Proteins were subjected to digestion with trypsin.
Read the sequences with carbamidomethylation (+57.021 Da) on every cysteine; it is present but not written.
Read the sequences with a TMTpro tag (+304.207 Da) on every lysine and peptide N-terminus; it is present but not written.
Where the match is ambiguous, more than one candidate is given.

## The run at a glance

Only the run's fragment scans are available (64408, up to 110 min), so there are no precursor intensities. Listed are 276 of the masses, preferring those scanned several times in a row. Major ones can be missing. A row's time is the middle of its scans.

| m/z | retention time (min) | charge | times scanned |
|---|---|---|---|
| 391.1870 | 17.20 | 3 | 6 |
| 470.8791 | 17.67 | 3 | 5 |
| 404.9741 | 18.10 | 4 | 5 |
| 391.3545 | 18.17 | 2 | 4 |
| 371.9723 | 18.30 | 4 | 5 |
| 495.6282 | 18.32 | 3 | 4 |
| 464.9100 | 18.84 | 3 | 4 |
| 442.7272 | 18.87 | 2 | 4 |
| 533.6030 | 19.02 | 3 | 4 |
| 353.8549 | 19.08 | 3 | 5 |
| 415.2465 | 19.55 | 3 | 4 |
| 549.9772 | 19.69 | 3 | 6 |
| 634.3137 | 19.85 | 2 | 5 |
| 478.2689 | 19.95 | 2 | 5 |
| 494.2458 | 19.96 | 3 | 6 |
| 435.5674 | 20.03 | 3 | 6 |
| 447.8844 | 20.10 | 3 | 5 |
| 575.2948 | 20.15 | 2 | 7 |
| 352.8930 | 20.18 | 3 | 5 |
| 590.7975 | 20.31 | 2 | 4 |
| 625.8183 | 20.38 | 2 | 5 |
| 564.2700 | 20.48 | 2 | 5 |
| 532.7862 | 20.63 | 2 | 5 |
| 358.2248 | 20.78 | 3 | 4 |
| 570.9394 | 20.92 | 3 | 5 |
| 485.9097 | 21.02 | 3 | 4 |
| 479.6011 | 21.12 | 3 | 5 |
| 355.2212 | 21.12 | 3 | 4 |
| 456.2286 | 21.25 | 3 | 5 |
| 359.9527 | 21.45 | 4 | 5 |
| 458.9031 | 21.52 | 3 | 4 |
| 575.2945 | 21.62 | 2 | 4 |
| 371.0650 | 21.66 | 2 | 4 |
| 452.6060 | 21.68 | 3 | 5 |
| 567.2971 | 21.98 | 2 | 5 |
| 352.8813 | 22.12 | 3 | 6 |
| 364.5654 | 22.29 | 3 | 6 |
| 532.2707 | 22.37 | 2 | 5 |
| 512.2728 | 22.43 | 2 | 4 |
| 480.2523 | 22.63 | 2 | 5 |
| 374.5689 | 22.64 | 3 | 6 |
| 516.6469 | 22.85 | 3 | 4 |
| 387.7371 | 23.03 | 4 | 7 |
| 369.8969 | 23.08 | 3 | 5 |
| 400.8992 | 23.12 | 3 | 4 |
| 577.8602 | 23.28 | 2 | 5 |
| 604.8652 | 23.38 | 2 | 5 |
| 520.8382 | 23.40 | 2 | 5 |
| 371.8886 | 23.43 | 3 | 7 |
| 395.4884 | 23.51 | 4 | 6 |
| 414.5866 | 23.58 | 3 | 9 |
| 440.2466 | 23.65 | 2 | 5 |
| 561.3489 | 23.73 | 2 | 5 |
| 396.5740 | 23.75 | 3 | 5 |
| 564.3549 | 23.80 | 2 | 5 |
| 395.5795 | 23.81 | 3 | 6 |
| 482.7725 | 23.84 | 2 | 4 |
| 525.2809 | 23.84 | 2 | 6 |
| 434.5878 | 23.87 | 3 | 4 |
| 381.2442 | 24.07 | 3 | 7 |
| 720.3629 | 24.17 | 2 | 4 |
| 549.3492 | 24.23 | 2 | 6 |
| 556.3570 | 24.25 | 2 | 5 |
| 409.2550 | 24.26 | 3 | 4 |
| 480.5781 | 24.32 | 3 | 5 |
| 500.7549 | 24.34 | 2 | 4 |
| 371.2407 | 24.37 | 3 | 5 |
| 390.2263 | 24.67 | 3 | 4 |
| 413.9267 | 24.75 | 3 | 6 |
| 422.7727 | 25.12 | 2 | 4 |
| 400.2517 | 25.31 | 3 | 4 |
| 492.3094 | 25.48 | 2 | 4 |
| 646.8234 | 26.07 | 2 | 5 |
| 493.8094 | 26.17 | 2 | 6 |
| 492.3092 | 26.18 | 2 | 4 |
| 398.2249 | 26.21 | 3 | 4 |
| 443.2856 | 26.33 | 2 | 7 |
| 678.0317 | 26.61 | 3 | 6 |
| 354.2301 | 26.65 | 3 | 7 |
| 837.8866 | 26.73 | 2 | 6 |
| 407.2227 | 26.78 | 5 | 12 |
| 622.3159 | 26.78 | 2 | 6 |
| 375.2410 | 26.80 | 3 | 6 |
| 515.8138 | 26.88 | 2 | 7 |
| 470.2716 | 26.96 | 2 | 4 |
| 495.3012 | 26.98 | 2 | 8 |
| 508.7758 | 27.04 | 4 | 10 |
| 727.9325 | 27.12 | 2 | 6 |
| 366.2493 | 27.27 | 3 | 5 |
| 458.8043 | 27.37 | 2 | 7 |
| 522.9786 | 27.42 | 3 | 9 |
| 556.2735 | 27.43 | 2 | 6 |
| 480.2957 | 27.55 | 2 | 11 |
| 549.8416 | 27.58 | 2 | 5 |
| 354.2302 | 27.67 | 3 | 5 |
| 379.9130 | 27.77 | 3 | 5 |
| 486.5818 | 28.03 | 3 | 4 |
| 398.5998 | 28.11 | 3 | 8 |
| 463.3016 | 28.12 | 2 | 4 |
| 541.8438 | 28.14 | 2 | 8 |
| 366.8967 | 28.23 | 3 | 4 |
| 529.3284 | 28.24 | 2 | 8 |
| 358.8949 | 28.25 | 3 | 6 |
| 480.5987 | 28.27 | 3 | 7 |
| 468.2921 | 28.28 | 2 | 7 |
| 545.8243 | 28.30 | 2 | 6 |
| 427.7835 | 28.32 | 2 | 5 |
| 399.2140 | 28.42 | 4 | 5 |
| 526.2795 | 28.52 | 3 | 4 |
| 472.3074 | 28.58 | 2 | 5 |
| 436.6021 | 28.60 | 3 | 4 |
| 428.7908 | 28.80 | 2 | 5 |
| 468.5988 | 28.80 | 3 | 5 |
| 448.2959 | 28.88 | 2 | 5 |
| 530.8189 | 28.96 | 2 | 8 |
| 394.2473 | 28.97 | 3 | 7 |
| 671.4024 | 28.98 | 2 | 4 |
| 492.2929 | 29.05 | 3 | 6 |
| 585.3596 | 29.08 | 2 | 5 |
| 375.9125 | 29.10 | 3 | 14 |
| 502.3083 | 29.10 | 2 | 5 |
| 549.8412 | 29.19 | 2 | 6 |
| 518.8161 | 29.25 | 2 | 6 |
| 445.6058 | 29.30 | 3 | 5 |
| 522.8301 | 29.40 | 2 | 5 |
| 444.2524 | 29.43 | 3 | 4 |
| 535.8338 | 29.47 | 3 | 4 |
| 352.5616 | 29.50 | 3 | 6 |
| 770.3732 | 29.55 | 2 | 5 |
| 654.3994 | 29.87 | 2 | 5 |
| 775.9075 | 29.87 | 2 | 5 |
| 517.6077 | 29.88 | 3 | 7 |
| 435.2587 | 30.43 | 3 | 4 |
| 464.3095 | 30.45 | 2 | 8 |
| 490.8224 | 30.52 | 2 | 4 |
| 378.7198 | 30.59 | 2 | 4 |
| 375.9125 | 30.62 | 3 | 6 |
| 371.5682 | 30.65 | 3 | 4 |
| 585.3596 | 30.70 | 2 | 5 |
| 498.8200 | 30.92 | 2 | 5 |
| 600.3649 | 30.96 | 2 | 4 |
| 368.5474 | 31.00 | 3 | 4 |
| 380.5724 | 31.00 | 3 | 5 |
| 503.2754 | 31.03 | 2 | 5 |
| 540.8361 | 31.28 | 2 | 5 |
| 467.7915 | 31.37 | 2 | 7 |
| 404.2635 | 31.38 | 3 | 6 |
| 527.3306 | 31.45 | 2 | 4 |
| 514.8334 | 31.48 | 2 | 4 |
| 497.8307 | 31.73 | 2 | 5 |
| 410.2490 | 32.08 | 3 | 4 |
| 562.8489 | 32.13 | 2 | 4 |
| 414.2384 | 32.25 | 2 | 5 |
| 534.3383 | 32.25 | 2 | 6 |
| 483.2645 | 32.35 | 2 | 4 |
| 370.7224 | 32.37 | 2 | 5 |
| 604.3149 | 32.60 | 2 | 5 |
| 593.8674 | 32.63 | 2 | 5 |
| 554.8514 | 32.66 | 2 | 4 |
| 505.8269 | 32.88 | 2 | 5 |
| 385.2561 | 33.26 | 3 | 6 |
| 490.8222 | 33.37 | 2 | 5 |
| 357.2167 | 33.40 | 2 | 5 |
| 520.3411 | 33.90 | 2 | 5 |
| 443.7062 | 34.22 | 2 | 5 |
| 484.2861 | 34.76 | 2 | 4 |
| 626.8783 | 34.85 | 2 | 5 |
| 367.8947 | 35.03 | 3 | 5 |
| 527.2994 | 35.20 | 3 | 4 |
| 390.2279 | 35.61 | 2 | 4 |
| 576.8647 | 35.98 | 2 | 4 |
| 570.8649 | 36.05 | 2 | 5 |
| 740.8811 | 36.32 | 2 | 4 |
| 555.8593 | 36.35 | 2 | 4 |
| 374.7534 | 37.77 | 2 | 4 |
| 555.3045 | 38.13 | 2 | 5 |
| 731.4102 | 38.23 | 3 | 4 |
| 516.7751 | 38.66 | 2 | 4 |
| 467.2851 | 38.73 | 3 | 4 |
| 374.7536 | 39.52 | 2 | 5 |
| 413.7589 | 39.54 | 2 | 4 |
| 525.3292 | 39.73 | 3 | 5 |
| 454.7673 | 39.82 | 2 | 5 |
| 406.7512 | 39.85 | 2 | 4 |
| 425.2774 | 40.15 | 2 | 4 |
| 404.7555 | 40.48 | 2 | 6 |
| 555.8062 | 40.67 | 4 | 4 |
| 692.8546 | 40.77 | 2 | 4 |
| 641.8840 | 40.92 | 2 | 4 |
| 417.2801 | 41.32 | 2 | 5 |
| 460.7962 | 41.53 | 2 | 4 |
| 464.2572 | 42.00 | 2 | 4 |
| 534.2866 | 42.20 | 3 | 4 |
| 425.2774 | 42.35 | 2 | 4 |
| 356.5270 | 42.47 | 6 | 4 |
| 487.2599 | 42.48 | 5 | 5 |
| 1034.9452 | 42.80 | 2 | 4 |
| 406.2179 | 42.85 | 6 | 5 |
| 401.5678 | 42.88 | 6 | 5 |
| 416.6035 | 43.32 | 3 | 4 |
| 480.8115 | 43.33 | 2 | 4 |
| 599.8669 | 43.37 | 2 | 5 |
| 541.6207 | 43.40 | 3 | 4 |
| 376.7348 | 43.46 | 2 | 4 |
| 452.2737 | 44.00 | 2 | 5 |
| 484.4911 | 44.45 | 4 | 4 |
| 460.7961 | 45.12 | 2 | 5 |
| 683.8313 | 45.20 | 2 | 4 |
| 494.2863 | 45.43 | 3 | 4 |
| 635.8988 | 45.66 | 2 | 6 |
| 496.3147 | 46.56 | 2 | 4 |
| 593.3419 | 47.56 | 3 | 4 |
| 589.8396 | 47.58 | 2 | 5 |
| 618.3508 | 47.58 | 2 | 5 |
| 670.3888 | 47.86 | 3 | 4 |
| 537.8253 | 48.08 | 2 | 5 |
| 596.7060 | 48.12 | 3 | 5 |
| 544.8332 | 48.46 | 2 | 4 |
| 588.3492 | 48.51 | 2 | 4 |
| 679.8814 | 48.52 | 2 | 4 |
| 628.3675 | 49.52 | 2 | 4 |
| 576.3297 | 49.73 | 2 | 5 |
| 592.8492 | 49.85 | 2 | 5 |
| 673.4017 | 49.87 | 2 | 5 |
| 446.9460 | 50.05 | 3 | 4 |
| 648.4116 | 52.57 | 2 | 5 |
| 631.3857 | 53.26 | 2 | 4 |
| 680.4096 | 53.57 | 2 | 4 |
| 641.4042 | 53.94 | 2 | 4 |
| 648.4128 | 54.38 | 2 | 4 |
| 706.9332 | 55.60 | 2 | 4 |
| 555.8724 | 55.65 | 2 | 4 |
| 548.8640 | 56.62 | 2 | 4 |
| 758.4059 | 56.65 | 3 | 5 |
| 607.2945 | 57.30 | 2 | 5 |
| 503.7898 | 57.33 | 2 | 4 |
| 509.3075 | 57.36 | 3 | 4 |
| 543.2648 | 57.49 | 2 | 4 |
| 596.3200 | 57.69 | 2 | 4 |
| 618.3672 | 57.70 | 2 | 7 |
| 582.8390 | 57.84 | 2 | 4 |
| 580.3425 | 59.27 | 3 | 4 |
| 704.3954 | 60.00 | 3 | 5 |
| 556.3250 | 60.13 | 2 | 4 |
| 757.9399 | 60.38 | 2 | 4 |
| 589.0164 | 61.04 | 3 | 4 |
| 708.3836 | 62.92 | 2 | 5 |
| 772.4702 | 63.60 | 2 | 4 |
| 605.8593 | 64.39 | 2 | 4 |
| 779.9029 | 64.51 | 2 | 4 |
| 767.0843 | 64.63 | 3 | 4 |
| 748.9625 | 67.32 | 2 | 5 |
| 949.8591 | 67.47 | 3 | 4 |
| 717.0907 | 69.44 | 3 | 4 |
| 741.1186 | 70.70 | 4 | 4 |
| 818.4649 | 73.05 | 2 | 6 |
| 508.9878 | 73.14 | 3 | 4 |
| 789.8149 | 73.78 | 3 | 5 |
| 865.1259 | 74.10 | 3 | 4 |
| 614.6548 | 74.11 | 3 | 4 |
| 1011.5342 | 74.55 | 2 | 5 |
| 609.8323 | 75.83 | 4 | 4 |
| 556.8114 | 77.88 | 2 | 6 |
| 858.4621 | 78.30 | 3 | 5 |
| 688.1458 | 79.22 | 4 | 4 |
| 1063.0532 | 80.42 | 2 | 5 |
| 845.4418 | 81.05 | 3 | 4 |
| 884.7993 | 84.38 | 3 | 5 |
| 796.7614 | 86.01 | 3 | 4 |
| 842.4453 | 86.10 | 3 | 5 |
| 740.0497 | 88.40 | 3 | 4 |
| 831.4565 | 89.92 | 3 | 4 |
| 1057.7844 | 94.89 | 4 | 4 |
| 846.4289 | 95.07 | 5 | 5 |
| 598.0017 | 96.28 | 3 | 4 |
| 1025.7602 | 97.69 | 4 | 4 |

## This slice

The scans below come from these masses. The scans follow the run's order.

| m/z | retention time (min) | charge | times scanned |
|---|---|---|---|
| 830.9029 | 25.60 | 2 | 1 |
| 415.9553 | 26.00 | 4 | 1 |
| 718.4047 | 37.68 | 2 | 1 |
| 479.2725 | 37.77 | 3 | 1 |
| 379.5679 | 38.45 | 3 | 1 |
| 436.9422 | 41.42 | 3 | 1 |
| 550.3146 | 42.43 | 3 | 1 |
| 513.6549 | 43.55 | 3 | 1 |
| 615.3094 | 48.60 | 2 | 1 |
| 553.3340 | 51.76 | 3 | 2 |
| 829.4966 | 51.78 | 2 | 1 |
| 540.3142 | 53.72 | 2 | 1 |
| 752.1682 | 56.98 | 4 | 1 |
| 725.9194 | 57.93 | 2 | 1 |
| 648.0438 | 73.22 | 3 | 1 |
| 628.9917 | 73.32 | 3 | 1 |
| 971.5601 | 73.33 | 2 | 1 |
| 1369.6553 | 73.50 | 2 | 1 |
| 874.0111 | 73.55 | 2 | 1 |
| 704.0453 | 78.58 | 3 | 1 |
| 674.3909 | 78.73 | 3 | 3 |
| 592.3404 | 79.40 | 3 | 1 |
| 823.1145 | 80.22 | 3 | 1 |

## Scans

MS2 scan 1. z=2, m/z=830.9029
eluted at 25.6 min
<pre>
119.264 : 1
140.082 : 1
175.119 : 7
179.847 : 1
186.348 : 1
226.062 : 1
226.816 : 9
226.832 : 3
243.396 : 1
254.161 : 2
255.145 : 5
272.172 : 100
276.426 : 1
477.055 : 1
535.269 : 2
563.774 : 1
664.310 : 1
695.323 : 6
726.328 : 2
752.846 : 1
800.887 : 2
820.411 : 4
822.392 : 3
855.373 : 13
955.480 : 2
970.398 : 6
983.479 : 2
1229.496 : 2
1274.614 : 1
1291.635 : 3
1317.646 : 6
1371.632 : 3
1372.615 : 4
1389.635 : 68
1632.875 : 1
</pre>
ID: DDERYPGHDPR
Chance of being right: 99%
Marked peaks:
mz,ion
272.172,y2
1389.635,b9
175.119,y1
695.323,b9^2
255.145,y2-NH3
1372.615,b9-NH3
820.411,b4
822.392,p-NH3^2
1371.632,b9-H2O
535.269,b2
254.161,y2-H2O
955.480,a5
983.479,b5
1274.614,b8
664.310,b3
563.774,y9^2

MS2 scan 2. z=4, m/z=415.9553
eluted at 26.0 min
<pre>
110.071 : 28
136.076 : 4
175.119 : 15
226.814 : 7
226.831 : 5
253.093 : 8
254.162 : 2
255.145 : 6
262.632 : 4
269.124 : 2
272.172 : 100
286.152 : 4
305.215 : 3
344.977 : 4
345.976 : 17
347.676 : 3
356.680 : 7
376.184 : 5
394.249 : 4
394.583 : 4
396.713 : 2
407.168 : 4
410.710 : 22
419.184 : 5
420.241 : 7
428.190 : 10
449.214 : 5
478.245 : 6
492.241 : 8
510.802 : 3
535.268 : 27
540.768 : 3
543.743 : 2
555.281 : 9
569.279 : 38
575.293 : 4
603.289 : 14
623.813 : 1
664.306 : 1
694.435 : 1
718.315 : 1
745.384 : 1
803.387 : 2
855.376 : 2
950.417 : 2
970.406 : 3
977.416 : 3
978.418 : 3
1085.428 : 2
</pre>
Same neutral mass as scan 1, at another charge and at about the same time. Recurring here: scan 1's b2, b3, y1 and y2.
ID: DDERYPGHDPR
Chance of being right: 99%
Marked peaks:
mz,ion
272.172,y2
569.279,b7^2
110.071,imm H
535.268,b2
410.710,b4^2
175.119,y1
253.093,internal HD
492.241,b5^2
420.241,b1
255.145,y2-NH3
449.214,internal ERY
376.184,y9^3
262.632,y4^2
136.076,imm Y
286.152,internal ER
407.168,internal PGHD
305.215,whole tag
540.768,b6^2
254.162,y2-H2O
803.387,b4-NH3
664.306,b3

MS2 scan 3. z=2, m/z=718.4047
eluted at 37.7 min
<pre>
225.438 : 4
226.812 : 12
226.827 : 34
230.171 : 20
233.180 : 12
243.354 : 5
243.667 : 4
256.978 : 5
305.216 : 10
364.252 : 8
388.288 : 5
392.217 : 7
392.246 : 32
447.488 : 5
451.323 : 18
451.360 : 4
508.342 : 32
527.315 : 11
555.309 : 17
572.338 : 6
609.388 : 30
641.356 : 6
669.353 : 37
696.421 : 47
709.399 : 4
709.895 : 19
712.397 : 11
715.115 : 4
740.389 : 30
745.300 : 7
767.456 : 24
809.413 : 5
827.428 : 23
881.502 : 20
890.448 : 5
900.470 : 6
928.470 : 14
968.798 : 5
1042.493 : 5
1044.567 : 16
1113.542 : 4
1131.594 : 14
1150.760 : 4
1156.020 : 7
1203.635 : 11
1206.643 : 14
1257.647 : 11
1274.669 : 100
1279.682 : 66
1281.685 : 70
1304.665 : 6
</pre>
ID: SYNASTGK
Chance of being right: 99%
Marked peaks:
mz,ion
696.421,y4
669.353,b3
508.342,y2
392.246,b1
740.389,b4
609.388,y3
767.456,y5
827.428,b5
881.502,y6
709.895,p-NH3^2
451.323,y1
555.309,b2
1044.567,y7
928.470,b6
712.397,a4
527.315,a2
305.216,whole tag
364.252,a1
641.356,a3
900.470,a6
809.413,b5-H2O
709.399,p-H2O^2

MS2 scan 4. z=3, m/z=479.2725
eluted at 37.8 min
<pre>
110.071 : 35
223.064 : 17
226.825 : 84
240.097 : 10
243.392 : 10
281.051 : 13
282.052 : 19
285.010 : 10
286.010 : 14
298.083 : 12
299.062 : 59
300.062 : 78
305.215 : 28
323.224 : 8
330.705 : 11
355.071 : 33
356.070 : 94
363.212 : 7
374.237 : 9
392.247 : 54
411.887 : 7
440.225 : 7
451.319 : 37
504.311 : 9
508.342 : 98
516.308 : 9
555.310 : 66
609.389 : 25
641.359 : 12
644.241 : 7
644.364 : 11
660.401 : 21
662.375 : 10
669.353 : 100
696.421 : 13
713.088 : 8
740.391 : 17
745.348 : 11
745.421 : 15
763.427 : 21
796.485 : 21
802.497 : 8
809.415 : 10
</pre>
Same neutral mass as scan 3, in a different charge state and at about the same time. Shared peaks include scan 3's b1, b2, b3, b4, y1, y2, y3 and y4.
ID: SYNASTGK
Chance of being right: 99%
Marked peaks:
mz,ion
669.353,b3
508.342,y2
555.310,b2
392.247,b1
451.319,y1
305.215,whole tag
609.389,y3
740.391,b4
696.421,y4
641.359,a3
809.415,b5-H2O

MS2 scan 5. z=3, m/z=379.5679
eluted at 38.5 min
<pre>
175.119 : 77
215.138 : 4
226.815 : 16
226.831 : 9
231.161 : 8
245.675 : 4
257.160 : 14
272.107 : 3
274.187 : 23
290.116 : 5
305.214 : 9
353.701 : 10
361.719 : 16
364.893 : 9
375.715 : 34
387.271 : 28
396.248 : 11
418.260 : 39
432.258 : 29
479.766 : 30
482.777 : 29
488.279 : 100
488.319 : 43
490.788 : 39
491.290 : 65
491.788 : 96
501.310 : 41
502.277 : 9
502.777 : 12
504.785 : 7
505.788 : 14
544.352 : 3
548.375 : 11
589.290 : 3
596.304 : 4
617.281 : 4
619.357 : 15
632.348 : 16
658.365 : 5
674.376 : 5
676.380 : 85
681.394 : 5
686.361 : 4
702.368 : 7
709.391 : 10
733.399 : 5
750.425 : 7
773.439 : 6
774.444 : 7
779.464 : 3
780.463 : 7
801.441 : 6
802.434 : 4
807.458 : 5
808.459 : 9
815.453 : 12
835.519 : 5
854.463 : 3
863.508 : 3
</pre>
ID: RGMTIVR
Chance of being right: 99%
Marked peaks:
mz,ion
676.380,y6
175.119,y1
488.319,y4
501.310,b2-NH3
375.715,b4^2
432.258,b5^2
387.271,y3
274.187,y2
632.348,b3-NH3
619.357,y5
257.160,y2-NH3
305.214,whole tag
231.161,b1^2
750.425,b4
290.116,internal GMT
733.399,b4-NH3
658.365,y6-H2O
272.107,internal GMT-H2O
863.508,b5

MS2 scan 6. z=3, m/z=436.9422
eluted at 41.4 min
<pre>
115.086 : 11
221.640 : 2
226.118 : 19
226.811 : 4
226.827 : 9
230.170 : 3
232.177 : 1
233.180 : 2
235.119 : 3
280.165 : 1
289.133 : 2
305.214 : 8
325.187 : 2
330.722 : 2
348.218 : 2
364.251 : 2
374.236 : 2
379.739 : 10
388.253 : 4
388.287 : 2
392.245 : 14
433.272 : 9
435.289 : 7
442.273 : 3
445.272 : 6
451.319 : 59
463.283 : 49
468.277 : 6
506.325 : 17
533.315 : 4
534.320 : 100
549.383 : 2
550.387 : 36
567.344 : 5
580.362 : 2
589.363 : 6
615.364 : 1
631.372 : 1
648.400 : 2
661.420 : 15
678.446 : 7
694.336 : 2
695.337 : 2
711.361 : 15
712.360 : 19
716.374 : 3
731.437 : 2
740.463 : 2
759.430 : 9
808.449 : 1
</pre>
ID: SAAPQVK
Chance of being right: 99%
Marked peaks:
mz,ion
534.320,b3
451.319,y1
463.283,b2
550.387,y2
226.118,internal PQ
506.325,a3
661.420,y3-NH3
392.245,b1
379.739,y4-NH3^2
759.430,b5
305.214,whole tag
678.446,y3
435.289,a2
445.272,b2-H2O
388.253,y4^2
325.187,internal PQV
731.437,a5
364.251,a1
631.372,b4

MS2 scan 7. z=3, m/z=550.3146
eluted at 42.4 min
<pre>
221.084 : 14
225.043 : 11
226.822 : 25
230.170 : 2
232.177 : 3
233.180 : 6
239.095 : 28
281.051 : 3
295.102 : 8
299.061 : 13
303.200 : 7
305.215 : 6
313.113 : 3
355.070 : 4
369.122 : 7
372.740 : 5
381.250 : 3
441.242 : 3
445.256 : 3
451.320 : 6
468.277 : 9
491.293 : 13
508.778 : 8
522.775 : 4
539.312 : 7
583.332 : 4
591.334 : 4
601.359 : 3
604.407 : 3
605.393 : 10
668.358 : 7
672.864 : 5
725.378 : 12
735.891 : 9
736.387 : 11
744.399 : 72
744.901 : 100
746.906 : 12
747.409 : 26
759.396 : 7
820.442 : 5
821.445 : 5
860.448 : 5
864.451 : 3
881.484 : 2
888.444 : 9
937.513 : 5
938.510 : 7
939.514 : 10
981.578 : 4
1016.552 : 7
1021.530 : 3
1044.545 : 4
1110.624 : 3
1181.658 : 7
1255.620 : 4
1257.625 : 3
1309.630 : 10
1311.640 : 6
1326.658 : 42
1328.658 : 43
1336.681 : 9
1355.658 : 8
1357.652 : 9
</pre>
ID: YAEGYPGKR
Chance of being right: 90%
Marked peaks:
mz,ion
491.293,y6^2
725.378,b4
888.444,b5
468.277,b1
668.358,b3
539.312,b2
1181.658,y8
305.215,whole tag
860.448,a5
372.740,y4-NH3^2
981.578,y6
591.334,y8^2
381.250,y4^2
1110.624,y7

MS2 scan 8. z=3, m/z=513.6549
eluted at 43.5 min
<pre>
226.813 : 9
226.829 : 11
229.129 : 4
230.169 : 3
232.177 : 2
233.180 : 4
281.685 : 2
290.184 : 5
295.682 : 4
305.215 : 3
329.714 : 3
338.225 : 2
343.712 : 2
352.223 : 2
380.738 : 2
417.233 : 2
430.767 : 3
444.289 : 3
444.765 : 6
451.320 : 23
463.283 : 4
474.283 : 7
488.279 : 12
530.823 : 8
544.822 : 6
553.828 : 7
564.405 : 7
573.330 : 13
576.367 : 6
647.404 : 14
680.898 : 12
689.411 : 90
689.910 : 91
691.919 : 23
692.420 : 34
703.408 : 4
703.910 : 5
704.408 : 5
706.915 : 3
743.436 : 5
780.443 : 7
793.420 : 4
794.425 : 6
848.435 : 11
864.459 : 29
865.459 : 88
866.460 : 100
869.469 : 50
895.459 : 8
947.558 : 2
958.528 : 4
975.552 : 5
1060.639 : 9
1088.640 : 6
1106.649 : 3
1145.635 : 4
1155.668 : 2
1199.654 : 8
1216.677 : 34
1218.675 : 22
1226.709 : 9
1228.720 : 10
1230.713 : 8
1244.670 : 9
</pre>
ID: REIGQSIK
Chance of being right: 85%
Marked peaks:
mz,ion
451.320,y1
573.330,b2-NH3
488.279,b6^2
1060.639,y7-H2O
530.823,y7-H2O^2
564.405,y2
1088.640,b7
544.822,b7^2
444.765,b5^2
975.552,b6
743.436,b4-NH3
958.528,b6-NH3
295.682,b2^2
305.215,whole tag
947.558,a6
343.712,b3-NH3^2
352.223,b3^2
380.738,b4^2

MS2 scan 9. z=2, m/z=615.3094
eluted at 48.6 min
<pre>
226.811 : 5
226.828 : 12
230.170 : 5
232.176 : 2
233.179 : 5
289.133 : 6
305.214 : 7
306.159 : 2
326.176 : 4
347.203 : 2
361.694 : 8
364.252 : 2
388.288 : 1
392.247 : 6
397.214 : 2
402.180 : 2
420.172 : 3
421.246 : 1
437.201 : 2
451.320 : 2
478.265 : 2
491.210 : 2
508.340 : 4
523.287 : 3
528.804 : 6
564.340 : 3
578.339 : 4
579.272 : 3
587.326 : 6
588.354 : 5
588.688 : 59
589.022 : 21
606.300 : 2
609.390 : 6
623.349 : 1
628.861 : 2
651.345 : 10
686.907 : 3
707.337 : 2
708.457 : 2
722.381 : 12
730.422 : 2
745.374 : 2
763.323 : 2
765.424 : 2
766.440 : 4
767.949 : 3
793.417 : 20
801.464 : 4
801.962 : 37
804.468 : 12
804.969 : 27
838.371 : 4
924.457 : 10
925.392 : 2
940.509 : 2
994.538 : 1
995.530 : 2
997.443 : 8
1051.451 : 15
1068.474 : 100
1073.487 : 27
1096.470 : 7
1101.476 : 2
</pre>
ID: SMQAAMMR
Chance of being right: 99%
Marked peaks:
mz,ion
793.417,b5
722.381,b4
651.345,b3
924.457,b6
305.214,whole tag
392.247,b1
289.133,y2-NH3
838.371,y7
523.287,b2
579.272,y5
420.172,y3-NH3
364.252,a1
707.337,y6
765.424,a5
606.300,p-H2O^2
437.201,y3
306.159,y2
491.210,y4-NH3
623.349,a3

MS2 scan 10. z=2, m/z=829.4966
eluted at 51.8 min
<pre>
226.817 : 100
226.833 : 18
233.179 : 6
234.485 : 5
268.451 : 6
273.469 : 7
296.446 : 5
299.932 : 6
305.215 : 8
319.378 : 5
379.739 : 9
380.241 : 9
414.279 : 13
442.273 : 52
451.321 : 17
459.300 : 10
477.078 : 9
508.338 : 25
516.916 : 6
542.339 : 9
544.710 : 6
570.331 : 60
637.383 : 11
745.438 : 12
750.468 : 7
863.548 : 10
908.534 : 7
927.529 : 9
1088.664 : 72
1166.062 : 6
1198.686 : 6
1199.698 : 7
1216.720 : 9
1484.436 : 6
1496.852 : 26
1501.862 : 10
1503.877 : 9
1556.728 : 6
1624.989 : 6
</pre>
ID: HQPGALLEGK
Chance of being right: 99%
Marked peaks:
mz,ion
1088.664,y8
570.331,b2
442.273,b1
508.338,y2
451.321,y1
414.279,a1
637.383,y3
863.548,y5
1216.720,y9
542.339,a2
305.215,whole tag
908.534,b6
750.468,y4
1199.698,y9-NH3

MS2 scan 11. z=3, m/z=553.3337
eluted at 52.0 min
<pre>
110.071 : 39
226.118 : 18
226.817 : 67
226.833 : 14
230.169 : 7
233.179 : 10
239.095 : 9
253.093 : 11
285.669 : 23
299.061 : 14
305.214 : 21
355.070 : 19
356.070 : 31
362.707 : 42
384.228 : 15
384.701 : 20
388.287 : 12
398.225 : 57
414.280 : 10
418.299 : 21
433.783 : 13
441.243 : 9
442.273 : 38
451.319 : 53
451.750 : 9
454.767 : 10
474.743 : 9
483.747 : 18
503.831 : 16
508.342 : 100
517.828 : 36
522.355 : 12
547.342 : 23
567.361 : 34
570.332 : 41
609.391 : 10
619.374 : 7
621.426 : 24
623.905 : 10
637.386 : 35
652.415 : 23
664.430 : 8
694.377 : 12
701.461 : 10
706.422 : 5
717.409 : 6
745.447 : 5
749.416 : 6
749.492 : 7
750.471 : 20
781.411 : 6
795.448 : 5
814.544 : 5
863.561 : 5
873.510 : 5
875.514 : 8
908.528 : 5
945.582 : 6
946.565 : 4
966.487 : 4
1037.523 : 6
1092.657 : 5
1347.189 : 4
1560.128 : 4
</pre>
Same neutral mass as scan 10, at another charge and at about the same time. Recurring here: that scan's b1, b2, b6, y1, y2, y3, y4 and y5.
ID: HQPGALLEGK
Chance of being right: 99%
Marked peaks:
mz,ion
508.342,y2
398.225,b5^2
451.319,y1
362.707,b4^2
570.332,b2
110.071,imm H
442.273,b1
637.386,y3
285.669,b2^2
305.214,whole tag
750.471,y4
226.118,internal QP
414.280,a1
454.767,b6^2
619.374,y3-H2O
795.448,b5
908.528,b6
863.561,y5

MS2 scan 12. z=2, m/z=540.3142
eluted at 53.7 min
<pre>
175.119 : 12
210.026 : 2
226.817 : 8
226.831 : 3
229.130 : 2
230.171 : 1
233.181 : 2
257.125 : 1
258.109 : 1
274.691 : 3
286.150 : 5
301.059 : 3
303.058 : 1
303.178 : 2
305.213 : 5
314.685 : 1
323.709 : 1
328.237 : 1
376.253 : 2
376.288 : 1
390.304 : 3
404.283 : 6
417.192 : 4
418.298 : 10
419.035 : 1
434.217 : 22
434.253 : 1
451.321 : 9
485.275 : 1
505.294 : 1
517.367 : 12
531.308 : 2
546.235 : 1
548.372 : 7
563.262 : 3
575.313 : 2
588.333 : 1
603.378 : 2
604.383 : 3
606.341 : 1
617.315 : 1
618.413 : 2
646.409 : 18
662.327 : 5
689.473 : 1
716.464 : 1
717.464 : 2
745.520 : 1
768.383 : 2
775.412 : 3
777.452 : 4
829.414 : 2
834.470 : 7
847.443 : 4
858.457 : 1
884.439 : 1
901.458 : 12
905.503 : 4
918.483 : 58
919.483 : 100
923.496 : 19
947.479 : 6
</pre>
ID: LVEMGAR
Chance of being right: 99%
Marked peaks:
mz,ion
434.217,y4
646.409,b3
175.119,y1
517.367,b2
418.298,b1
834.470,b5
662.327,y6
305.213,whole tag
286.150,y3-NH3
777.452,b4
417.192,y4-NH3
905.503,b6
390.304,a1
563.262,y5
229.130,y2-NH3
618.413,a3
531.308,p-H2O^2
303.178,y3
546.235,y5-NH3

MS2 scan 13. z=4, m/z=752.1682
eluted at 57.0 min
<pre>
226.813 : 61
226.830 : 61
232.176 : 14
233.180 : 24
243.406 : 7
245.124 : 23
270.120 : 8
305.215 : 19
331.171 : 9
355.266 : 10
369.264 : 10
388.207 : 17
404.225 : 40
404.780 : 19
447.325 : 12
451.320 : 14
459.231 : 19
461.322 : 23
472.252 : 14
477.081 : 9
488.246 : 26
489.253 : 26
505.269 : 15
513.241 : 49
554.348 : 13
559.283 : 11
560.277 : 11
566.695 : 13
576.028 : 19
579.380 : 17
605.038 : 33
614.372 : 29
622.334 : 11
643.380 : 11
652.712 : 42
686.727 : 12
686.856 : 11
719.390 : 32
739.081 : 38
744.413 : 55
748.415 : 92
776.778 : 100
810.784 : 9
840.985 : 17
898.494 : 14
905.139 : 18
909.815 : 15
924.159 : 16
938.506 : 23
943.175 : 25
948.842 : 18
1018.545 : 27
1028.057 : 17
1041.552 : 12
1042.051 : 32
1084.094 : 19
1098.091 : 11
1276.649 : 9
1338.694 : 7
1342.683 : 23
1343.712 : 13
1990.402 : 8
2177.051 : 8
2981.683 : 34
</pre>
ID: no reliable match

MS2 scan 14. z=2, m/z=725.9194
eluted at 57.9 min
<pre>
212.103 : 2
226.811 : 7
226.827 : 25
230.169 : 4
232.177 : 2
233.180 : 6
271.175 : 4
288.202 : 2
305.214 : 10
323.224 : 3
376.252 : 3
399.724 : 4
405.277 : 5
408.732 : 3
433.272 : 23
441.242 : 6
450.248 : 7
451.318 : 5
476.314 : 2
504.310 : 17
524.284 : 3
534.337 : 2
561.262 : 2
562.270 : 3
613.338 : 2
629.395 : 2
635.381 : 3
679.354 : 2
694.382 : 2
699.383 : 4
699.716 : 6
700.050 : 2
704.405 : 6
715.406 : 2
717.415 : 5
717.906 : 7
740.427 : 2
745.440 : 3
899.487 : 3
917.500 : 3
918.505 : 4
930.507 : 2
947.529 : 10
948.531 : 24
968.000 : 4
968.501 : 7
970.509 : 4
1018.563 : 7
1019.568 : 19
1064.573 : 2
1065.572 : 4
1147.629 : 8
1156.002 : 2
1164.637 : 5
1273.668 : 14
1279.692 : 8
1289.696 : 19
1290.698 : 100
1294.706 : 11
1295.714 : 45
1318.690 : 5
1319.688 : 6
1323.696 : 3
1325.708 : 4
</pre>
ID: QAPNTTFVIR
Chance of being right: 99%
Marked peaks:
mz,ion
433.272,b1
504.310,b2
947.529,y8
305.214,whole tag
1018.563,y9
405.277,a1
717.415,p-NH3^2
271.175,y2-NH3
917.500,b6
635.381,y5
899.487,b6-H2O
715.406,b4
534.337,y4
476.314,a2
930.507,y8-NH3
1064.573,b7
288.202,y2

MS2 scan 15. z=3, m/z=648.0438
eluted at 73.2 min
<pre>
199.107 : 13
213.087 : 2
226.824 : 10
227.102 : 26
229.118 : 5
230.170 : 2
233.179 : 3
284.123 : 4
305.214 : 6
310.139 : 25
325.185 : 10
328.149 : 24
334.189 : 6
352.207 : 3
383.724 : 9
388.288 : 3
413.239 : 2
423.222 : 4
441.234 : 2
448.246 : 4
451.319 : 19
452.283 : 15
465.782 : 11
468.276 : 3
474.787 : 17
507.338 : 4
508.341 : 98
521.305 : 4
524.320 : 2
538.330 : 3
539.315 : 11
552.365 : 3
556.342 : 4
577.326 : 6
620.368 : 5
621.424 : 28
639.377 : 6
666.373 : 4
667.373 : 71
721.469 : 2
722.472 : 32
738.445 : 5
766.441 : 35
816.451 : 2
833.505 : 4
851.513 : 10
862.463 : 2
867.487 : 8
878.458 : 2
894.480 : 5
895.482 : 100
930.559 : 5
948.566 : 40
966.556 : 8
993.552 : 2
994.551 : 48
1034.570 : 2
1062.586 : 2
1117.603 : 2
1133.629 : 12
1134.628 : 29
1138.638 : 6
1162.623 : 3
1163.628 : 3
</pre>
ID: FSQVEVPETLGK
Chance of being right: 99%
Marked peaks:
mz,ion
895.482,b5
508.341,y2
667.373,b3
994.551,b6
948.566,y6
766.441,b4
722.472,y4
621.424,y3
227.102,internal PE
310.139,internal PET-H2O
328.149,internal PET
451.319,y1
474.787,y6^2
452.283,b1
199.107,internal PE-CO
539.315,b2
465.782,y6-H2O^2
851.513,y5
867.487,a5
966.556,a6
639.377,a3
305.214,whole tag
738.445,a4
930.559,y6-H2O
229.118,internal VE
521.305,b2-H2O
833.505,y5-H2O
441.234,internal PETL
878.458,b5-NH3
524.320,y7^2

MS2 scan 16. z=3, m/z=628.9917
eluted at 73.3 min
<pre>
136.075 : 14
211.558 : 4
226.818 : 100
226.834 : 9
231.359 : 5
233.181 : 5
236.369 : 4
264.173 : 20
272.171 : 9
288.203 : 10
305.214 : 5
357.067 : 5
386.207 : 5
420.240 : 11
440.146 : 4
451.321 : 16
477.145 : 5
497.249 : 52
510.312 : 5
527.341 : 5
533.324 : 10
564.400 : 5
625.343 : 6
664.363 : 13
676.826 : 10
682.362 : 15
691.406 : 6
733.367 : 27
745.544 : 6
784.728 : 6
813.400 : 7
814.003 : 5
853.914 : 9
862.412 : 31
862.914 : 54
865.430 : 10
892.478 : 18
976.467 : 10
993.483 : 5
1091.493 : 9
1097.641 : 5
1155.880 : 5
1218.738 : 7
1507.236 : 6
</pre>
ID: DLMLDYMGDRVPR
Chance of being right: 99%
Marked peaks:
mz,ion
497.249,y8^2
733.367,y12^2
264.173,y4^2
892.478,b5
682.362,y6-NH3
136.075,imm Y
664.363,b3
420.240,b1
533.324,b2
676.826,y11^2
976.467,y8-NH3
1091.493,y9-NH3
272.171,y2
813.400,y7-NH3
625.343,y5-NH3
305.214,whole tag
993.483,y8
527.341,y4
510.312,y4-NH3

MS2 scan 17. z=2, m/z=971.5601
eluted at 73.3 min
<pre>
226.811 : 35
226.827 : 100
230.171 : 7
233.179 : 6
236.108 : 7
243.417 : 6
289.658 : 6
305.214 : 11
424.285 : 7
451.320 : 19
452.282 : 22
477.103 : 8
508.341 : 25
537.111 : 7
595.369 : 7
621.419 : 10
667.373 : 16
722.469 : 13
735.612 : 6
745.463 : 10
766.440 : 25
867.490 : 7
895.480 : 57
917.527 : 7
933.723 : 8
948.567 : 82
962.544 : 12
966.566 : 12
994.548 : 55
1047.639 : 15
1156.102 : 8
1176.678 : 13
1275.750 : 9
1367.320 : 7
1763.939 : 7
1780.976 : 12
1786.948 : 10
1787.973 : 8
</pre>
The same neutral mass as scan 15, in a different charge state and at about the same time. The peaks in common include scan 15's b4, b5, b6, y1, y2, y3, y4 and y6.
ID: FSQVEVPETLGK
Chance of being right: 99%
Marked peaks:
mz,ion
948.567,y6
895.480,b5
994.548,b6
766.440,b4
508.341,y2
452.282,b1
451.320,y1
667.373,b3
1047.639,y7
722.469,y4
1176.678,y8
962.544,p-H2O^2
305.214,whole tag
621.419,y3
1275.750,y9
867.490,a5
424.285,a1

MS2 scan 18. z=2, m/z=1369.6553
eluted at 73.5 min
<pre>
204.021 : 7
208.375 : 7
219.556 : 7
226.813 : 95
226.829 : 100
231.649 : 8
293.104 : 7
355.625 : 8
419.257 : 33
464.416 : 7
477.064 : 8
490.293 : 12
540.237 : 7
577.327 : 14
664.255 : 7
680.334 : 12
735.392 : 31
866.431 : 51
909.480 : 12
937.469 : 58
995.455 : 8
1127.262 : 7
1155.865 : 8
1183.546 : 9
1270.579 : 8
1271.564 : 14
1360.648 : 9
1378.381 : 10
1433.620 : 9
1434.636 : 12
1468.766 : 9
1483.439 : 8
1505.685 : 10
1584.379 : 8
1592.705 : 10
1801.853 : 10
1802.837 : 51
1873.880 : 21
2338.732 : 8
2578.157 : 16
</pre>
ID: NASGTMAPLSAYSSTEWTYGSPR
Chance of being right: 99%
Marked peaks:
mz,ion
937.469,b7
866.431,b6
419.257,b1
735.392,b5
577.327,b3
1434.636,y12 M+1
909.480,a7
490.293,b2
680.334,y6
1801.853,y16
1468.766,b12
1360.648,p-H2O^2
1433.620,y12
1183.546,y10
1270.579,y11
995.455,y8

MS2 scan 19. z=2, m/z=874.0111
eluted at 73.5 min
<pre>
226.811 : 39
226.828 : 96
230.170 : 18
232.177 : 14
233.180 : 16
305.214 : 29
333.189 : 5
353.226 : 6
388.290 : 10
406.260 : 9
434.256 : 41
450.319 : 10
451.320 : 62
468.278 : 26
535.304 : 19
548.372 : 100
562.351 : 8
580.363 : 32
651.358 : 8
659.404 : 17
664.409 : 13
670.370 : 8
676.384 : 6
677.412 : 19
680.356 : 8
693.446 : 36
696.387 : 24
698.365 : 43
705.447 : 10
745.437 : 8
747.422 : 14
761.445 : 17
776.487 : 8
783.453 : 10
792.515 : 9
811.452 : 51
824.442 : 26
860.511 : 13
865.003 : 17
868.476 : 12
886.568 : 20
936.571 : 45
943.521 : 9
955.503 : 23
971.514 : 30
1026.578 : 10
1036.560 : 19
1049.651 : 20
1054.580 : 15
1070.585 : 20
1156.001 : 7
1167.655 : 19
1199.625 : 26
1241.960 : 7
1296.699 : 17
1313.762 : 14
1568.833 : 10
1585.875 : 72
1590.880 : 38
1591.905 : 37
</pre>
ID: ETYIGSVLEK
Chance of being right: 99%
Marked peaks:
mz,ion
451.320,y1
811.452,b4
936.571,y6
698.365,b3
434.256,b1
693.446,y3
580.363,y2
305.214,whole tag
955.503,b6
1049.651,y7
535.304,b2
1167.655,b8
1036.560,b7-H2O
1296.699,b9
865.003,p-H2O^2
1054.580,b7
1313.762,y9
868.476,b5
1026.578,a7
783.453,a4
406.260,a1
792.515,y4
562.351,y2-H2O
670.370,a3
680.356,b3-H2O

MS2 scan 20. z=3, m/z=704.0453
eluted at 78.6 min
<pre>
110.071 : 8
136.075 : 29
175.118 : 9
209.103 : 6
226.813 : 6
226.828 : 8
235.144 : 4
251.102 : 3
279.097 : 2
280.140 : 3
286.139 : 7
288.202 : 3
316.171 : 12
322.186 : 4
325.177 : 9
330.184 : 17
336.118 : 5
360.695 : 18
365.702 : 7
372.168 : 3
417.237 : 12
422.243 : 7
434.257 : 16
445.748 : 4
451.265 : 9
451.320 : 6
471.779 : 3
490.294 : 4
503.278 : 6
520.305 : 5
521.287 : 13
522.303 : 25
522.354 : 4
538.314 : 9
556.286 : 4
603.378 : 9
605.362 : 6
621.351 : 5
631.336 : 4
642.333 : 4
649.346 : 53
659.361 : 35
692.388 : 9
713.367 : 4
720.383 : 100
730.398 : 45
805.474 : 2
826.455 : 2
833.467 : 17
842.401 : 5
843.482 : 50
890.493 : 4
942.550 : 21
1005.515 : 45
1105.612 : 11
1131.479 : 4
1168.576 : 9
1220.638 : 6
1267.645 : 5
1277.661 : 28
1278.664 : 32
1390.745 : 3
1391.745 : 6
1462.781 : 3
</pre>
ID: ESQAIGDYVLAHAYLR
Chance of being right: 99%
Marked peaks:
mz,ion
720.383,b4
649.346,b3
843.482,y7
730.398,y6
1005.515,b7
659.361,y5
1278.664,y11 M+1
136.075,imm Y
1277.661,y11
522.303,y4
942.550,y8
330.184,y5^2
833.467,b5
434.257,b1
521.287,b2
1105.612,y9
451.265,y3
175.118,y1
692.388,a4
1168.576,b8
110.071,imm H
286.139,internal IGD
365.702,y6^2
422.243,y7^2
209.103,internal AH
1220.638,y10
503.278,b2-H2O
621.351,a3
336.118,internal GDY
1267.645,b9
890.493,b6
322.186,internal LAH
642.333,y5-NH3
631.336,b3-H2O
713.367,y6-NH3
372.168,internal HAY
471.779,y8^2
288.202,y2
1390.745,y12
251.102,internal DY-CO
280.140,internal AHA
826.455,y7-NH3
805.474,a5
279.097,internal DY

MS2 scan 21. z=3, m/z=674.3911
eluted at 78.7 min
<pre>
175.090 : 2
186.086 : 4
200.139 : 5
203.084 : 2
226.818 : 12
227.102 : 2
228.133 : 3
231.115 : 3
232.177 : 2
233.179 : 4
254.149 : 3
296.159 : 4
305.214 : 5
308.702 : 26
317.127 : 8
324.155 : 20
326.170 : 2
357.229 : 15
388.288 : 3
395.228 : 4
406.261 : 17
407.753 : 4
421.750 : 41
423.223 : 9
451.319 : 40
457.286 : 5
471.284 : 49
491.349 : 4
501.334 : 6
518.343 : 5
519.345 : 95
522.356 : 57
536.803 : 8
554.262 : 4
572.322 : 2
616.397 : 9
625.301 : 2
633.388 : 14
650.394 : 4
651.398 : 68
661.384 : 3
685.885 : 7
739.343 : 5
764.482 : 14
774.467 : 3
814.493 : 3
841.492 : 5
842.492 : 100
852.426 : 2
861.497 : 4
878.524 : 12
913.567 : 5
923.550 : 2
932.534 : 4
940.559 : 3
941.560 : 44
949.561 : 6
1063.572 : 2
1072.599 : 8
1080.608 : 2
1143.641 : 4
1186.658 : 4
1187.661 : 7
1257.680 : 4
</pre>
ID: TLPPEVMANIEAK
Chance of being right: 99%
Marked peaks:
mz,ion
842.492,b5
519.345,b2
651.398,y3
522.356,y2
941.560,b6
451.319,y1
324.155,internal PPE
406.261,b1
633.388,y3-H2O
764.482,y4
878.524,y5
423.223,internal PPEV
616.397,b3
317.127,internal MAN
1072.599,b7
501.334,b2-H2O
949.561,y6
305.214,whole tag
913.567,a6
200.139,internal NI-CO
491.349,a2
932.534,y6-NH3
861.497,y5-NH3
186.086,internal AN
554.262,internal PPEVM
1257.680,b9
1143.641,b8
231.115,internal VM
814.493,a5
228.133,internal NI
203.084,internal MA
326.170,internal PEV
625.301,internal PPEVMA
1063.572,y7-NH3
227.102,internal PE
175.090,internal MA-CO
923.550,b6-H2O
1080.608,y7

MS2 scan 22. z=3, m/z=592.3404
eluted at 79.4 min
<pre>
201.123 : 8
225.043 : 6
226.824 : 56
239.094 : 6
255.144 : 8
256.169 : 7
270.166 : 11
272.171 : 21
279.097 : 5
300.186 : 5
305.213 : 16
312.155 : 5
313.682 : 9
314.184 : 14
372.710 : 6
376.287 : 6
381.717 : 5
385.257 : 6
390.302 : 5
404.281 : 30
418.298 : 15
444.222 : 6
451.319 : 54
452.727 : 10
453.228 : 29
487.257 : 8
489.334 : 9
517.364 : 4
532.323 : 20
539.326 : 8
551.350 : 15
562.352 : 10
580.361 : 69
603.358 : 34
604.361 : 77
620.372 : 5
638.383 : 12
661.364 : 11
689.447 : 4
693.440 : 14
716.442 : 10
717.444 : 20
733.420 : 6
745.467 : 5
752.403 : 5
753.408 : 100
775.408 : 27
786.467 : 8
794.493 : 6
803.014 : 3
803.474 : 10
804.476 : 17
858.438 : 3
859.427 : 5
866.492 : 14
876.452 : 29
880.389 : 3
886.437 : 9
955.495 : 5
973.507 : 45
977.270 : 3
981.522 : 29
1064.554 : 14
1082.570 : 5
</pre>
ID: VFSDIDTLEK
Chance of being right: 99%
Marked peaks:
mz,ion
753.408,b4
580.361,y2
451.319,y1
404.281,b1
981.522,b6
305.213,whole tag
551.350,b2
693.440,y3
866.492,b5
1064.554,b7-H2O
638.383,b3
562.352,y2-H2O
376.287,a1
794.493,y4
620.372,b3-H2O
1082.570,b7
Likely interfering peptide: IADLSPTNEFIPR [z=3] - y2 272.171, y3 385.257, b2 489.334, y4 532.323, b3 604.361, y5 661.364, b4 717.444, y6 775.408, b5 804.476, y7 876.452, y8 973.507

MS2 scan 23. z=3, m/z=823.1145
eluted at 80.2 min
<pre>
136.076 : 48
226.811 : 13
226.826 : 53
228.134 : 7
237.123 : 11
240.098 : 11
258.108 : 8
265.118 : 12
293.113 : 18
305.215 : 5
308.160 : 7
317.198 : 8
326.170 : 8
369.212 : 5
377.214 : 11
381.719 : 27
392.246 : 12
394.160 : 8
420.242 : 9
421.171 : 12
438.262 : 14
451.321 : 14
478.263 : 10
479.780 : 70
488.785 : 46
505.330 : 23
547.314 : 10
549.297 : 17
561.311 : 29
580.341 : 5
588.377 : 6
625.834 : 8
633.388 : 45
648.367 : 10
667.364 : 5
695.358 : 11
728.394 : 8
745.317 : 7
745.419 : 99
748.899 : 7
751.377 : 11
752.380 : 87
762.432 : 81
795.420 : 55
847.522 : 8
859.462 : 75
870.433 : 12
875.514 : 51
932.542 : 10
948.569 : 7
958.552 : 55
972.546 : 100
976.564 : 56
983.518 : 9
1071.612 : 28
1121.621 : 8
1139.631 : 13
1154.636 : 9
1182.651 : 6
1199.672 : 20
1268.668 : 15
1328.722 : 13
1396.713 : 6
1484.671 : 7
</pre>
ID: SLQELTYEQVINPVATTTR
Chance of being right: 99%
Marked peaks:
mz,ion
972.546,y9
745.419,y7
762.432,b4
859.462,y8
976.564,b6
958.552,b6-H2O
875.514,b5
136.076,imm Y
633.388,b3
1071.612,y10
505.330,b2
1199.672,y11
293.113,internal YE
549.297,y5
1268.668,b8
1139.631,b7
1328.722,y12
392.246,b1
421.171,internal YEQ
265.118,internal TY
240.098,internal QE-H2O
237.123,internal TY-CO
377.214,y3
478.263,y4
648.367,y6
394.160,internal TYE
847.522,a5
1121.621,b7-H2O
258.108,internal QE
728.394,y7-NH3
228.134,internal QV
948.569,a6
1182.651,y11-NH3
305.215,whole tag
369.212,internal PVAT

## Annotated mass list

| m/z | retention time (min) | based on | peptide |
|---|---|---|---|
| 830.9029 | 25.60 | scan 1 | DDERYPGHDPR |
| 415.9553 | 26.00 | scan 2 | DDERYPGHDPR |
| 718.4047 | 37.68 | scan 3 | SYNASTGK |
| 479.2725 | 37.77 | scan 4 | SYNASTGK |
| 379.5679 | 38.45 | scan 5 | RGMTIVR |
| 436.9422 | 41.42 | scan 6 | SAAPQVK |
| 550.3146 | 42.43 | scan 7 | YAEGYPGKR |
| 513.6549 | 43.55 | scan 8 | REIGQSIK |
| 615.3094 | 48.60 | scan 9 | SMQAAMMR |
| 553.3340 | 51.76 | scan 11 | HQPGALLEGK |
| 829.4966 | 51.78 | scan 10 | HQPGALLEGK |
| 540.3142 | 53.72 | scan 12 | LVEMGAR |
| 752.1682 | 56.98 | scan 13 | unknown |
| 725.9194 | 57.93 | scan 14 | QAPNTTFVIR |
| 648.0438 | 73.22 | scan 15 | FSQVEVPETLGK |
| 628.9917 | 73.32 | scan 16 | DLMLDYMGDRVPR |
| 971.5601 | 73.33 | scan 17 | FSQVEVPETLGK |
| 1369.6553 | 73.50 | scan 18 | NASGTMAPLSAYSSTEWTYGSPR |
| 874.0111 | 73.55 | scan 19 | ETYIGSVLEK |
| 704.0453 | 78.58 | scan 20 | ESQAIGDYVLAHAYLR |
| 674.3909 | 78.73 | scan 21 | TLPPEVMANIEAK |
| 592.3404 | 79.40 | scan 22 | VFSDIDTLEK |
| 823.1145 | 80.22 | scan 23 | SLQELTYEQVINPVATTTR |